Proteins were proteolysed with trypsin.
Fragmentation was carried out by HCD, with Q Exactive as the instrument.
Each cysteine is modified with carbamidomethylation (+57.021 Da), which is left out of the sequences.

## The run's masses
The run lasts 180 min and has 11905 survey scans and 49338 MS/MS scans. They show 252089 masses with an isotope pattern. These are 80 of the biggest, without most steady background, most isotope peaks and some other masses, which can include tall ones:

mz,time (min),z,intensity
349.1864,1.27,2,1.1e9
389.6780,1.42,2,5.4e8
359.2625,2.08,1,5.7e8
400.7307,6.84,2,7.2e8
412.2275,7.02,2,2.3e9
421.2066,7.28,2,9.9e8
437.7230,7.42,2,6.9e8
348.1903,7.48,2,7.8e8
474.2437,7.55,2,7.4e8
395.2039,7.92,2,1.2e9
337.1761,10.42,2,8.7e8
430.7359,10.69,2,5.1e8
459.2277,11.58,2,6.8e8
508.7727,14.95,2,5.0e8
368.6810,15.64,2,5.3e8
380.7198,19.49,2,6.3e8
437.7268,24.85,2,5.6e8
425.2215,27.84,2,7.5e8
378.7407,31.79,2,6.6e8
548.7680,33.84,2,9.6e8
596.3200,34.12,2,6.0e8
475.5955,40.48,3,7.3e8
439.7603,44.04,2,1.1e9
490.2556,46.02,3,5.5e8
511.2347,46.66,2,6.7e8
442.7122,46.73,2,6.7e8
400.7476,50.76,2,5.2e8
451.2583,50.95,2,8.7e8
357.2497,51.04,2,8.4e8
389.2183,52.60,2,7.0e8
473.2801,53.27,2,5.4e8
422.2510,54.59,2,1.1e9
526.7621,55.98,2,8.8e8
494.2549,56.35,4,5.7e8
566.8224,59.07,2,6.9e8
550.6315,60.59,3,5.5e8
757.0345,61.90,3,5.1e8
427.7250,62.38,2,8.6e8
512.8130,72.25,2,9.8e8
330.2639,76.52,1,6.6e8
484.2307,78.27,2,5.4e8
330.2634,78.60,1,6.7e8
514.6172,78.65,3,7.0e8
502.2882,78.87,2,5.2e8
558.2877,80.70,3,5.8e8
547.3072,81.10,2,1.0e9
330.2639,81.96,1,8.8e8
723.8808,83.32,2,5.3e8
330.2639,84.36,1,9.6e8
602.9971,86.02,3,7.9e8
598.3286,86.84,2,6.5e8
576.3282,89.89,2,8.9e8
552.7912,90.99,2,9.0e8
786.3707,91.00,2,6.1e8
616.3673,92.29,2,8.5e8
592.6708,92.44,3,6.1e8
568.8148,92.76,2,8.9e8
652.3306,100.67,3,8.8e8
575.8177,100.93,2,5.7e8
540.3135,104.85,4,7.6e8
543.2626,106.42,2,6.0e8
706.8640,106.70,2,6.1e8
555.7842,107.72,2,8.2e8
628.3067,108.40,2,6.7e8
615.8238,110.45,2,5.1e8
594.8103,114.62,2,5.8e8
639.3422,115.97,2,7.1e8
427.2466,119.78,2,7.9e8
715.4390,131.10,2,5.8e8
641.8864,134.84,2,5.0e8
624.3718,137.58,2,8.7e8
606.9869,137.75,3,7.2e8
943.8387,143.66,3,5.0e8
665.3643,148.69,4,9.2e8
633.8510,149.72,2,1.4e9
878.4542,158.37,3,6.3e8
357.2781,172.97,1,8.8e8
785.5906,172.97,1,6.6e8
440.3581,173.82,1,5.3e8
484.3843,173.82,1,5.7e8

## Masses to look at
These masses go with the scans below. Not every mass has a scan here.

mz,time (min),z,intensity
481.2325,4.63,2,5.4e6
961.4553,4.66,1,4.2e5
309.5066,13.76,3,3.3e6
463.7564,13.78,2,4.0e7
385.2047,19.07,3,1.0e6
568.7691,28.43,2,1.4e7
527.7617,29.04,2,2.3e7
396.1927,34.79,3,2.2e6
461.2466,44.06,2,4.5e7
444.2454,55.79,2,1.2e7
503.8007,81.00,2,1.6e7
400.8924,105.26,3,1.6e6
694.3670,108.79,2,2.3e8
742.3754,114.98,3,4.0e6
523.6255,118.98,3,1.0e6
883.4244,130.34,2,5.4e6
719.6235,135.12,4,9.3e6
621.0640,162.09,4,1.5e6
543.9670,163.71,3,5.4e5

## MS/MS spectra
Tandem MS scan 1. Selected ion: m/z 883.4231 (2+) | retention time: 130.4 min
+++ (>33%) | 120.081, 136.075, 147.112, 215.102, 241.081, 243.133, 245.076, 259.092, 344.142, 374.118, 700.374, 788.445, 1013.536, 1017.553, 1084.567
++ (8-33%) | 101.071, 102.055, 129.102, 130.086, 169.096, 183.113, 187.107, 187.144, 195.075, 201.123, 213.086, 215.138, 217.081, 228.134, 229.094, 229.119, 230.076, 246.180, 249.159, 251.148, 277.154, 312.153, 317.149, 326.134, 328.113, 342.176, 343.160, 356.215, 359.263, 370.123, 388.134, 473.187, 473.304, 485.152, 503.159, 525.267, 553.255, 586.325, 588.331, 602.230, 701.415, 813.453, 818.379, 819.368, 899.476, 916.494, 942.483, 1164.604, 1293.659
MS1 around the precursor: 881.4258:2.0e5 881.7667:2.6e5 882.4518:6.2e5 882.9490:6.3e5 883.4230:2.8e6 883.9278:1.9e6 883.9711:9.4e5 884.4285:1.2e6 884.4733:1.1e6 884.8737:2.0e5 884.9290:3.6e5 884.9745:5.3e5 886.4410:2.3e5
Sequences that fit:
* VDEEEFTQSLDNLVK | very high
Annotated peaks: y1 (147.112); y2 (246.180); y3 (359.263); y4 (473.304); y5 (588.331); y6 (701.415); y7 (788.445); y8 (916.494); y9 (1017.553); y10 (1164.604); y11 (1293.659); b2 (215.102); b3 (344.142); b4 (473.187); b5 (602.230); y1-H2O (129.102); y1-NH3 (130.086); y8-NH3 (899.476); b3-H2O (326.134); a2 (187.107); LDN internal (343.160); EEE-H2O internal (370.123); DEE internal (374.118); EEE internal (388.134); DEEE internal (503.159); immonium Q (101.071); immonium E (102.055); immonium F (120.081)

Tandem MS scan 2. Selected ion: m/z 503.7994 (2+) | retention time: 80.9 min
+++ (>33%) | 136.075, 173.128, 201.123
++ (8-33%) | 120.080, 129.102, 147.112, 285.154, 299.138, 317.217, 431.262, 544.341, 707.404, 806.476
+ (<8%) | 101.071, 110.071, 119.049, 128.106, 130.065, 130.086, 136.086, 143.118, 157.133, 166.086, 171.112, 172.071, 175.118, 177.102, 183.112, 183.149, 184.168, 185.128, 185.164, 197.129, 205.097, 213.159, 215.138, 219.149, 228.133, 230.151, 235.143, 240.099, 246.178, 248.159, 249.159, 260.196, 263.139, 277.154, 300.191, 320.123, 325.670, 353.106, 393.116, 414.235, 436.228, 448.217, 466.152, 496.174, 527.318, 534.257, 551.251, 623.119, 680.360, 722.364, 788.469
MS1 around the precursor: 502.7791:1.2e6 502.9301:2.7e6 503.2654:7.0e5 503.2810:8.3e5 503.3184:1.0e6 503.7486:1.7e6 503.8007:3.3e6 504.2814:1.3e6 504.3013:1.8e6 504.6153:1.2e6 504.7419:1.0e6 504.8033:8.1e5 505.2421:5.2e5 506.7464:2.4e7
Sequences that fit:
* SLVYLNGLK | very high
Annotated peaks: y1 (147.112); y2 (260.196); y3 (317.217); y4 (431.262); y5 (544.341); y6 (707.404); y7 (806.476); b2 (201.123); b3 (300.191); y1-H2O (129.102); y1-NH3 (130.086); y4-NH3 (414.235); y5-NH3 (527.318); b2-H2O (183.112); a2 (173.128); GL-CO internal (143.118); GL internal (171.112); NG internal (172.071); LV-CO internal (185.164); LV internal (213.159); LN internal (228.133); VY-CO internal (235.143); YL-CO internal (249.159); VY internal (263.139); YL internal (277.154); LNG internal (285.154); YLNG internal (448.217); immonium Y (136.075)

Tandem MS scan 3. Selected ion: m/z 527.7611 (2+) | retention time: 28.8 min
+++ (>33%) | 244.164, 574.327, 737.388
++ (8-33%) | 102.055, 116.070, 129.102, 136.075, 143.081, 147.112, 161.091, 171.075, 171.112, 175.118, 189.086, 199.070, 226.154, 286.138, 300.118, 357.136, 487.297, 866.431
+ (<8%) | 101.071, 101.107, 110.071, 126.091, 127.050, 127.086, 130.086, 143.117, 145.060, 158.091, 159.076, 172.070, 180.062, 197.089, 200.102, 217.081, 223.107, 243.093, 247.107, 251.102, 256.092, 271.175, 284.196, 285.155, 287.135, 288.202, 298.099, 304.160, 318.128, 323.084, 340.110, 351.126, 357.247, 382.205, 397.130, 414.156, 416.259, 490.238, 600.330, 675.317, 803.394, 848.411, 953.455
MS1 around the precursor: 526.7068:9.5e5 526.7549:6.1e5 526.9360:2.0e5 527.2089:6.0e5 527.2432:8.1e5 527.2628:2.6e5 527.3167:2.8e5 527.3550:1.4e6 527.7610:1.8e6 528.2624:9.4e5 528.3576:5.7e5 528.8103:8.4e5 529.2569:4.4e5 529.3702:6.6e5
Sequences that fit:
* TSEYSAQLR | very high
Annotated peaks: y1 (175.118); y2 (288.202); y3 (416.259); y4 (487.297); y5 (574.327); y6 (737.388); y7 (866.431); y8 (953.455); b2 (189.086); b3 (318.128); y1-NH3 (158.091); y2-NH3 (271.175); b2-H2O (171.075); b3-H2O (300.118); a2 (161.091); SAQ internal (287.135); immonium Q (101.071); immonium E (102.055); immonium Y (136.075)

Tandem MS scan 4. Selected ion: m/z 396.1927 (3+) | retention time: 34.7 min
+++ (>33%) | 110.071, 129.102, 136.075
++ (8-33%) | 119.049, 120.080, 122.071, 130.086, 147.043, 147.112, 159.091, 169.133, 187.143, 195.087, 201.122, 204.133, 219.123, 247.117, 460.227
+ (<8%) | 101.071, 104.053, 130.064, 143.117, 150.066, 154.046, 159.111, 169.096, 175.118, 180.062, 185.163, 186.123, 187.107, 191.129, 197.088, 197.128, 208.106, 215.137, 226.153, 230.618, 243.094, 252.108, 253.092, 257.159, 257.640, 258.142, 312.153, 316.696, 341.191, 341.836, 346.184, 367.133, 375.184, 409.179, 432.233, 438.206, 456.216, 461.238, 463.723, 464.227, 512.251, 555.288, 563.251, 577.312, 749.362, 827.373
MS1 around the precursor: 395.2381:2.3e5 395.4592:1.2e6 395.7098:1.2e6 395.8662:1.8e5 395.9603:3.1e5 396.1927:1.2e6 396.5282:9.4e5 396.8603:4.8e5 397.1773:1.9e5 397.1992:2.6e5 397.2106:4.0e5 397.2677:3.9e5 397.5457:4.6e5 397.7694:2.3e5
Sequences that fit:
* YPVDNHWQK | very high
Annotated peaks: y1 (147.112); y6 (827.373); y7++ (463.723); y8++ (512.251); y8+++ (341.836); y1-H2O (129.102); y1-NH3 (130.086); y2-H2O (257.159); y2-NH3 (258.142); PVD internal (312.153); DNH internal (367.133); immonium Q (101.071); immonium H (110.071); immonium Y (136.075); immonium W (159.091); y7++ iso1 (464.227)

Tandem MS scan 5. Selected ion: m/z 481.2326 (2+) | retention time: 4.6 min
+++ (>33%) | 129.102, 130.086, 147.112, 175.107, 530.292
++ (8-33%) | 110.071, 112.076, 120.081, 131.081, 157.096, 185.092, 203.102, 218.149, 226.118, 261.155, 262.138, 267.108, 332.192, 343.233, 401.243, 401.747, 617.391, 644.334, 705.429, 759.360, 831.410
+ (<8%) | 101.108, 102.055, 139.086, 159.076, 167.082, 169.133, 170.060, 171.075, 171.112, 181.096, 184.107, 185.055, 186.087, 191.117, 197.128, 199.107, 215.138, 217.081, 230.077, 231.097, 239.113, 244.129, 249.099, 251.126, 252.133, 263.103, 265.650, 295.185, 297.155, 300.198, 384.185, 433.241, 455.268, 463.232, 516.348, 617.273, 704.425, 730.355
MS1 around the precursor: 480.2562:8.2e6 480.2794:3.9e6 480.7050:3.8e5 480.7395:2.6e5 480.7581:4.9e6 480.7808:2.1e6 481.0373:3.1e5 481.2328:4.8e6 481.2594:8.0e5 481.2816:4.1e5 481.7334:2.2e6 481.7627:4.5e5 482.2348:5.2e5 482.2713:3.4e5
Sequences that fit:
* TTDNPTANK | very high
Annotated peaks: y1 (147.112); y2 (261.155); y3 (332.192); y4 (433.241); y5 (530.292); y5++ (265.650); y6 (644.334); y7 (759.360); b2 (203.102); y1-H2O (129.102); y1-NH3 (130.086); y2-NH3 (244.129); b2-H2O (185.092); a2 (175.107); PT-CO internal (171.112); PT-H2O internal (181.096); AN internal (186.087); PT internal (199.107); TD internal (217.081); DN internal (230.077); NPTA internal (384.185); immonium K (101.108)

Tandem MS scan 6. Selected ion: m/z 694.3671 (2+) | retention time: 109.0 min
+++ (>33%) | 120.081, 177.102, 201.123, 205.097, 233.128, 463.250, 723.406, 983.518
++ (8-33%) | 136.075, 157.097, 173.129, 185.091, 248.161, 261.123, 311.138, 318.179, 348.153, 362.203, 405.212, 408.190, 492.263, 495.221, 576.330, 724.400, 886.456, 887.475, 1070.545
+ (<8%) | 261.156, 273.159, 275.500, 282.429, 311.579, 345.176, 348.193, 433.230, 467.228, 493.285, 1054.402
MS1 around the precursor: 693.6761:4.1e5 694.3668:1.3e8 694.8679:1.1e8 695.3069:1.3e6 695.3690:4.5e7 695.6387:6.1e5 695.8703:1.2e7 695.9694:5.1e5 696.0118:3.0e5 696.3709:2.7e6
Sequences that fit:
* GFISPYFITNTK | very high
Annotated peaks: y2 (248.161); y3 (362.203); y4 (463.250); y5 (576.330); y6 (723.406); y7 (886.456); y8 (983.518); y8++ (492.263); y9 (1070.545); b2 (205.097); b3 (318.179); b4 (405.212); y3-NH3 (345.176); a2 (177.102); SP-CO internal (157.097); IS-CO internal (173.129); SP internal (185.091); IS internal (201.123); PY-CO internal (233.128); PY internal (261.123); YF internal (311.138); SPY internal (348.153); FIS internal (348.193); PYF internal (408.190); SPYF internal (495.221); immonium F (120.081); immonium Y (136.075)

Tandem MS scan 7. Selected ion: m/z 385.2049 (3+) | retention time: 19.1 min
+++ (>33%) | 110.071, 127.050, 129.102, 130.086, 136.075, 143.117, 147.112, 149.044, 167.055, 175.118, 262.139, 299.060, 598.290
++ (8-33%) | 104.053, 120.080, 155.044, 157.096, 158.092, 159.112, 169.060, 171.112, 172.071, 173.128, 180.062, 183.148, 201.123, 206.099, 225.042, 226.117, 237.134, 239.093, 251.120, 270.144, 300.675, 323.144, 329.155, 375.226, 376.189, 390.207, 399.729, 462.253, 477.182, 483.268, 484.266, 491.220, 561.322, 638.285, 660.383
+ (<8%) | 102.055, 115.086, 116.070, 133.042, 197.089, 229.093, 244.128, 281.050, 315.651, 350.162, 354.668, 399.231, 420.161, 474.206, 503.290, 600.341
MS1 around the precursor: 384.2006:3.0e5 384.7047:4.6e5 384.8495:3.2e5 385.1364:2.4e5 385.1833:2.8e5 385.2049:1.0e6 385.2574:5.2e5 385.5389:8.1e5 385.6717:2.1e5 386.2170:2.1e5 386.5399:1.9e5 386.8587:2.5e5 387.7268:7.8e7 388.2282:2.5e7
Sequences that fit:
* GNGQHVVSLDK | very high
Annotated peaks: y1 (147.112); y2 (262.139); y3 (375.226); y4 (462.253); y5 (561.322); y6 (660.383); y7++ (399.231); b2 (172.071); b3 (229.093); y1-H2O (129.102); y1-NH3 (130.086); y2-H2O (244.128); b2-NH3 (155.044); b5-NH3 (477.182); b5-NH3++ (239.093); GQH internal (323.144); immonium H (110.071)

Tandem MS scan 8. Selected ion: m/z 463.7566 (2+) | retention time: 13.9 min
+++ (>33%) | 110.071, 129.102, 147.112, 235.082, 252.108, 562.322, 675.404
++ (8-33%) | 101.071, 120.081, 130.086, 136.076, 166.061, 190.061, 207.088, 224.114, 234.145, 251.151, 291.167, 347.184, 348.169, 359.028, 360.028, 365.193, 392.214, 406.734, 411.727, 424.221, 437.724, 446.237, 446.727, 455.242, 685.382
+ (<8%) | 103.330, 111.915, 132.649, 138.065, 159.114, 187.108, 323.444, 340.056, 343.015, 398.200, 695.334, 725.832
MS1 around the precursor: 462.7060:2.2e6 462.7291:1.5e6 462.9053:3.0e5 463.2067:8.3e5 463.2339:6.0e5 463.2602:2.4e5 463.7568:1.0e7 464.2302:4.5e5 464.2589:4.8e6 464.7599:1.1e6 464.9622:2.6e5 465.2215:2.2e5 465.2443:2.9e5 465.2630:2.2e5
Sequences that fit:
* NHLGLTGSK | very high
Annotated peaks: y1 (147.112); y2 (234.145); y3 (291.167); y4 (392.214); y6 (562.322); y7 (675.404); y8++ (406.734); b2 (252.108); b3 (365.193); b7++ (347.184); y1-H2O (129.102); y1-NH3 (130.086); b2-NH3 (235.082); b3-NH3 (348.169); a2 (224.114); prec-NH3++ (455.242); HL internal (251.151); immonium H (110.071)

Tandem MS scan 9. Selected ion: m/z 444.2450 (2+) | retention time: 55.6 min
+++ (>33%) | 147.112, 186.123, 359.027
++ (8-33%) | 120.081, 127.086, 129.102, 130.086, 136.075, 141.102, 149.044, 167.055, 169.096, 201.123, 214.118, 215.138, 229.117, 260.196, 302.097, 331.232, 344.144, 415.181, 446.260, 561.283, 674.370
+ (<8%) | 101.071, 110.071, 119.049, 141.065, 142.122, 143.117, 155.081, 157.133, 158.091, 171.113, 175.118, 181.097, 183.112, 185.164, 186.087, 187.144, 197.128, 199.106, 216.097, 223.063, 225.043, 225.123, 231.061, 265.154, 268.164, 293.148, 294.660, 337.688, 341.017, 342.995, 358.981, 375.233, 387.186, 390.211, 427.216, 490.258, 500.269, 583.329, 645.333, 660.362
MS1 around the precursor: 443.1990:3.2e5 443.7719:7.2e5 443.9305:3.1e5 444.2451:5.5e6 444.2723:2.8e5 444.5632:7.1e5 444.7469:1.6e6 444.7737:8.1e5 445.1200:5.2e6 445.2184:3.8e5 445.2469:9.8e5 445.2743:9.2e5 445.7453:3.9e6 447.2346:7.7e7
Sequences that fit:
* NVIDDAIK | very high
Annotated peaks: y1 (147.112); y2 (260.196); y3 (331.232); y4 (446.260); y5 (561.283); y6 (674.370); y6++ (337.688); b2 (214.118); y1-H2O (129.102); y1-NH3 (130.086); a2 (186.123); DDA internal (302.097); IDD internal (344.144); IDDA internal (415.181)

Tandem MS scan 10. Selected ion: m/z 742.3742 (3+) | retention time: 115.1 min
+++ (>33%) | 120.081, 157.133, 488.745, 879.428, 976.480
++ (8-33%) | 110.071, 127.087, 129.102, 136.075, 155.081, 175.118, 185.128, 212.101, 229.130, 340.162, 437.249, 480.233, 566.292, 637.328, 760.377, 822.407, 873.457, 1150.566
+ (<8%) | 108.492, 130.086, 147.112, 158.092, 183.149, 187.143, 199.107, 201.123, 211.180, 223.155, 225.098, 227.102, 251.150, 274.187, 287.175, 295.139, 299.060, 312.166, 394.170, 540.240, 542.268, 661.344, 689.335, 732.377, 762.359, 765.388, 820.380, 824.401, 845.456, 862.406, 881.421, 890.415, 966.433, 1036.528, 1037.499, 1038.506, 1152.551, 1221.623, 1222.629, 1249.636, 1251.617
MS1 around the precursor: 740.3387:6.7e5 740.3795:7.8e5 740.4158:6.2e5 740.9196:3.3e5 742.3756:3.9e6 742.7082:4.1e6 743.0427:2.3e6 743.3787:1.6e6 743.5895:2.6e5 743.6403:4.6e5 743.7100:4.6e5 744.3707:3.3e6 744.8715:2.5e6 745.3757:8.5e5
Sequences that fit:
* ALFGFSHLYGGVPGGQAEYVR | very high
Annotated peaks: y1 (175.118); y2 (274.187); y3 (437.249); y4 (566.292); y5 (637.328); y6 (765.388); y7 (822.407); y8 (879.428); y9 (976.480); y9++ (488.745); b2 (185.128); b7 (760.377); b8 (873.457); b9 (1036.528); b11 (1150.566); b12 (1249.636); y1-NH3 (158.092); y8-NH3 (862.406); y9-NH3++ (480.233); a2 (157.133); a7 (732.377); PG-CO internal (127.087); PG internal (155.081); PGG internal (212.101); HL-CO internal (223.155); SH internal (225.098); HL internal (251.150); PGGQ internal (340.162); PGGQAE internal (540.240); immonium H (110.071); immonium F (120.081); immonium Y (136.075)

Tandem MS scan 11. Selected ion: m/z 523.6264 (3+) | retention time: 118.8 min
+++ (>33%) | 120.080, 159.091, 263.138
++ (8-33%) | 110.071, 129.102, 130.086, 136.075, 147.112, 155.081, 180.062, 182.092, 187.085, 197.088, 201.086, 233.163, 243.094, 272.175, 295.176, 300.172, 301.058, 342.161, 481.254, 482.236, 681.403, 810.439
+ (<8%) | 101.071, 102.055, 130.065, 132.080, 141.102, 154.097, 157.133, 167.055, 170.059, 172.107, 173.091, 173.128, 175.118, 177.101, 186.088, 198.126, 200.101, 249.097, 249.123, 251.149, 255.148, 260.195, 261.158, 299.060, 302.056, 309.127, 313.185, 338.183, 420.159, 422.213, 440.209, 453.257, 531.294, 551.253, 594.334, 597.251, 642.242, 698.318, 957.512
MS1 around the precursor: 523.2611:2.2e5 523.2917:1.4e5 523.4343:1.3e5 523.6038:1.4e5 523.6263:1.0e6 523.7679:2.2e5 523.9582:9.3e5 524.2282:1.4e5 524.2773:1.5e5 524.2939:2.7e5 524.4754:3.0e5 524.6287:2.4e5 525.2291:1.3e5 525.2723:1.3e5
Sequences that fit:
* QALWLFEGNHLLK | very high
Annotated peaks: y1 (147.112); y2 (260.195); y6 (681.403); y7 (810.439); y8 (957.512); b2 (200.101); b3 (313.185); y1-H2O (129.102); y1-NH3 (130.086); b2-H2O (182.092); b3-H2O (295.176); b4-H2O (481.254); b4-NH3 (482.236); b5-H2O (594.334); a1 (101.071); a2 (172.107); LF-CO internal (233.163); HL internal (251.149); LF internal (261.158); GNH internal (309.127); GNHL internal (422.213); immonium E (102.055); immonium H (110.071); immonium F (120.080); immonium W (159.091)

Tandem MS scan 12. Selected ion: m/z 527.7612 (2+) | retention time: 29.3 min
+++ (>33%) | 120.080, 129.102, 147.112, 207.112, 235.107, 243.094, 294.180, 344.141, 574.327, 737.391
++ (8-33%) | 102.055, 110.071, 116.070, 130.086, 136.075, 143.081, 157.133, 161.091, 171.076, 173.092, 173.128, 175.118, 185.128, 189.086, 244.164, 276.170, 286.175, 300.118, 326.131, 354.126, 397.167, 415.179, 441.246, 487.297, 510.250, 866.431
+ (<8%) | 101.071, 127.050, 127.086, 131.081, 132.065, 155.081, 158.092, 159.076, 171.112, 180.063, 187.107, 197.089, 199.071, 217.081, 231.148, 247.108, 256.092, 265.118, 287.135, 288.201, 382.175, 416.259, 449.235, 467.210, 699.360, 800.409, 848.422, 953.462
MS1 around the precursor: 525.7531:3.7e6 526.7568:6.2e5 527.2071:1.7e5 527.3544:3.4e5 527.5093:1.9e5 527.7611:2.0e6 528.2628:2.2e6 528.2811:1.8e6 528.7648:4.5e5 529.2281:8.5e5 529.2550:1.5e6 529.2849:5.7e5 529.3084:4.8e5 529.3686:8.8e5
Same precursor as scan 3. Shared peaks include scan 3's y1, y2, y3, y4, y5, y6, y7 and y8.
Sequences that fit:
* TSEYSAQLR | very high
Annotated peaks: y1 (175.118); y2 (288.201); y3 (416.259); y4 (487.297); y5 (574.327); y6 (737.391); y7 (866.431); y8 (953.462); b2 (189.086); y1-NH3 (158.092); y7-H2O (848.422); b2-H2O (171.076); b3-H2O (300.118); a2 (161.091); SAQ internal (287.135); immonium Q (101.071); immonium E (102.055); immonium Y (136.075)

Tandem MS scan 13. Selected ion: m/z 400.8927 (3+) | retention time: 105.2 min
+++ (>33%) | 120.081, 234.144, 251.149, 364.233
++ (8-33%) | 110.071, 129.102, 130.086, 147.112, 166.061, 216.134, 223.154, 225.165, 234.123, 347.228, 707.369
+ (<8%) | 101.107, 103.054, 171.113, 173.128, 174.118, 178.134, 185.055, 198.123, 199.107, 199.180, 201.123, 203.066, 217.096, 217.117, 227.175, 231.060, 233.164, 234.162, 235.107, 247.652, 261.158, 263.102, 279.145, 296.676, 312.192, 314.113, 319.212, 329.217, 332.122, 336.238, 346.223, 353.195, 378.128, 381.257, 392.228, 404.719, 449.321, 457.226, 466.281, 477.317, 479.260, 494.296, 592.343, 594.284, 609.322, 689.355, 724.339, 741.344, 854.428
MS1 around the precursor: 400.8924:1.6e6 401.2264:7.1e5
Sequences that fit:
* LHLIDDFLSK | very high
Annotated peaks: y1 (147.112); y2 (234.144); y3 (347.228); y3++ (174.118); y4 (494.296); y4++ (247.652); y5 (609.322); b2 (251.149); b3 (364.233); b4 (477.317); b5 (592.343); b5++ (296.676); b6 (707.369); y1-H2O (129.102); y1-NH3 (130.086); y2-H2O (216.134); y2-NH3 (217.117); y3-H2O (329.217); b3-H2O (346.223); b6-H2O (689.355); a2 (223.154); a3 (336.238); a4 (449.321); LS-CO internal (173.128); LI-CO internal (199.180); LS internal (201.123); DD-CO internal (203.066); LI internal (227.175); DD internal (231.060); FL-CO internal (233.164); DF-CO internal (235.107); FL internal (261.158); DF internal (263.102); DDF internal (378.128); LIDD internal (457.226); HLID internal (479.260); immonium K (101.107); immonium H (110.071); immonium F (120.081)

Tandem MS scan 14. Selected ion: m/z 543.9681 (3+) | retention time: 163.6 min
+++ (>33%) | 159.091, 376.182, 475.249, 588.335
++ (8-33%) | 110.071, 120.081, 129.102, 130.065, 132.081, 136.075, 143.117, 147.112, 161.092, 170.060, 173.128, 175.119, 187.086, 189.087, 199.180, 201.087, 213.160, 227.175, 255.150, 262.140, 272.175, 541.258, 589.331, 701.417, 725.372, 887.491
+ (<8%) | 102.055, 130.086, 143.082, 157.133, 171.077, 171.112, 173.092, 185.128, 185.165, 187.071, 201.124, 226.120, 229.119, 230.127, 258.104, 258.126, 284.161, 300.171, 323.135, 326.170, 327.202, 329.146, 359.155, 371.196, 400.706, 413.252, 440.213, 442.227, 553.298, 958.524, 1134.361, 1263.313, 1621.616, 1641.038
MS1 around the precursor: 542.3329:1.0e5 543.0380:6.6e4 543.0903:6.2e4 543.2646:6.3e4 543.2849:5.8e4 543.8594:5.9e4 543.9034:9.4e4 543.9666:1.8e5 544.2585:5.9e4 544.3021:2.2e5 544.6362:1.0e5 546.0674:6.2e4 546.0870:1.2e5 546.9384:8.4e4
Sequences that fit:
* TSIAEGLAWLIVNDK | very high
Annotated peaks: y1 (147.112); y2 (262.140); y3 (376.182); y4 (475.249); y5 (588.335); y6 (701.417); y7 (887.491); y8 (958.524); b2 (189.087); y1-H2O (129.102); y1-NH3 (130.086); y3-NH3 (359.155); b2-H2O (171.077); b3-H2O (284.161); b6-H2O (541.258); b8-H2O (725.372); a2 (161.092); GL-CO internal (143.117); IA-CO internal (157.133); GL internal (171.112); AE-CO internal (173.092); SI-CO internal (173.128); IA internal (185.128); IV-CO internal (185.165); EG internal (187.071); LI-CO internal (199.180); AE internal (201.087); SI internal (201.124); IV internal (213.160); LI internal (227.175); WL-CO internal (272.175); WL internal (300.171); IVN internal (327.202); VND internal (329.146); WLI internal (413.252); IVND internal (442.227); immonium E (102.055); immonium W (159.091)

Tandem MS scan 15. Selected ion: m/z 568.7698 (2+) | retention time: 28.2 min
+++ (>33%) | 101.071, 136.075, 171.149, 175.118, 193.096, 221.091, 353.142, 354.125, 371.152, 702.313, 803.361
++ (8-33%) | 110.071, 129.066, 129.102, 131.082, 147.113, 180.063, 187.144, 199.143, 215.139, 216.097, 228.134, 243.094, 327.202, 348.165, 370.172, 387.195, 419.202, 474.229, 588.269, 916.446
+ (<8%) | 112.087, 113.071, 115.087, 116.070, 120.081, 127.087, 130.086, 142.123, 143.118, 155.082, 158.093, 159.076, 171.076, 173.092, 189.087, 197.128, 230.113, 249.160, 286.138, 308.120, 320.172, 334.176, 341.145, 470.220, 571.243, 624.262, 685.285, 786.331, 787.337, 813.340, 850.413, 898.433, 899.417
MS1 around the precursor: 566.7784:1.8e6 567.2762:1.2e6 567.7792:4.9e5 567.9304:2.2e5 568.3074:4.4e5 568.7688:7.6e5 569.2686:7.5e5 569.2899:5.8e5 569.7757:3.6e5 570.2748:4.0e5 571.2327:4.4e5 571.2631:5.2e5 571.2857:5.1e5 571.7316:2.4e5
Sequences that fit:
* GYLTNNSPDR | very high
Annotated peaks: y1 (175.118); y3 (387.195); y4 (474.229); y5 (588.269); y6 (702.313); y7 (803.361); y8 (916.446); b2 (221.091); b3 (334.176); y1-NH3 (158.093); y3-NH3 (370.172); y5-NH3 (571.243); y6-NH3 (685.285); y7-NH3 (786.331); y8-H2O (898.433); y8-NH3 (899.417); a2 (193.096); LT-CO internal (187.144); LT-H2O internal (197.128); LT internal (215.139); TN internal (216.097); immonium R-NH3 (112.087); immonium Y (136.075); y7-NH3 iso1 (787.337)

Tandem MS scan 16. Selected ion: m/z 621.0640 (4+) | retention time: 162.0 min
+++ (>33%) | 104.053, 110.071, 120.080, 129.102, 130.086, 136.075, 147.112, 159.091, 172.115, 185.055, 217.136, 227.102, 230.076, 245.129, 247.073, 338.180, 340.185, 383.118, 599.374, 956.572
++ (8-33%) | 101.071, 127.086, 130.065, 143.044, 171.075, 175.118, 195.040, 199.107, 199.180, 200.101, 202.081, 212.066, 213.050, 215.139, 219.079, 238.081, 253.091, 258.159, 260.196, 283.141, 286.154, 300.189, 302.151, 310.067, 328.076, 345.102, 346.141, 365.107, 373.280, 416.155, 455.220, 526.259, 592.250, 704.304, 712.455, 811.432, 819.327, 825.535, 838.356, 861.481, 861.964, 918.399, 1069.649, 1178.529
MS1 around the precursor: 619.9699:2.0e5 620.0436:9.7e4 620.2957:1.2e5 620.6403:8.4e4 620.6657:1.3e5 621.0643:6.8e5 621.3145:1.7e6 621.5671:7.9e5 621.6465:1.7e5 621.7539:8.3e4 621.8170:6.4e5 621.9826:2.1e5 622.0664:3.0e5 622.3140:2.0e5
Sequences that fit:
* NDDMVWVHDYHLMLLPELLK | very high
Annotated peaks: y1 (147.112); y2 (260.196); y3 (373.280); y5 (599.374); y5++ (300.189); y6 (712.455); y7 (825.535); y8 (956.572); y9 (1069.649); y13++ (811.432); b2 (230.076); b3 (345.102); y1-H2O (129.102); y1-NH3 (130.086); b2-H2O (212.066); b2-NH3 (213.050); b3-NH3 (328.076); a2 (202.081); LPE internal (340.185); DMV internal (346.141); HDY internal (416.155); immonium M (104.053); immonium H (110.071); immonium Y (136.075); immonium W (159.091)

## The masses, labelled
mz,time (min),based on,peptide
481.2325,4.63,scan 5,TTDNPTANK
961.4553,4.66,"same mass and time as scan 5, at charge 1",TTDNPTANK
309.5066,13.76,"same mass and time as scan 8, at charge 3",NHLGLTGSK
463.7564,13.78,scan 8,NHLGLTGSK
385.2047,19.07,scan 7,GNGQHVVSLDK
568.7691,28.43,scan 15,GYLTNNSPDR
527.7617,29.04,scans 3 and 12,TSEYSAQLR
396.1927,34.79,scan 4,YPVDNHWQK
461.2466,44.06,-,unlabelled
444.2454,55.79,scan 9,NVIDDAIK
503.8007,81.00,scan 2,SLVYLNGLK
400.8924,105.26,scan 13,LHLIDDFLSK
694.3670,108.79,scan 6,GFISPYFITNTK
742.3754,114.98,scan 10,ALFGFSHLYGGVPGGQAEYVR
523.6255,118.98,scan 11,QALWLFEGNHLLK
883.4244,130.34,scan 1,VDEEEFTQSLDNLVK
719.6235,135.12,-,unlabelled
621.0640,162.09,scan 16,NDDMVWVHDYHLMLLPELLK
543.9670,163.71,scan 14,TSIAEGLAWLIVNDK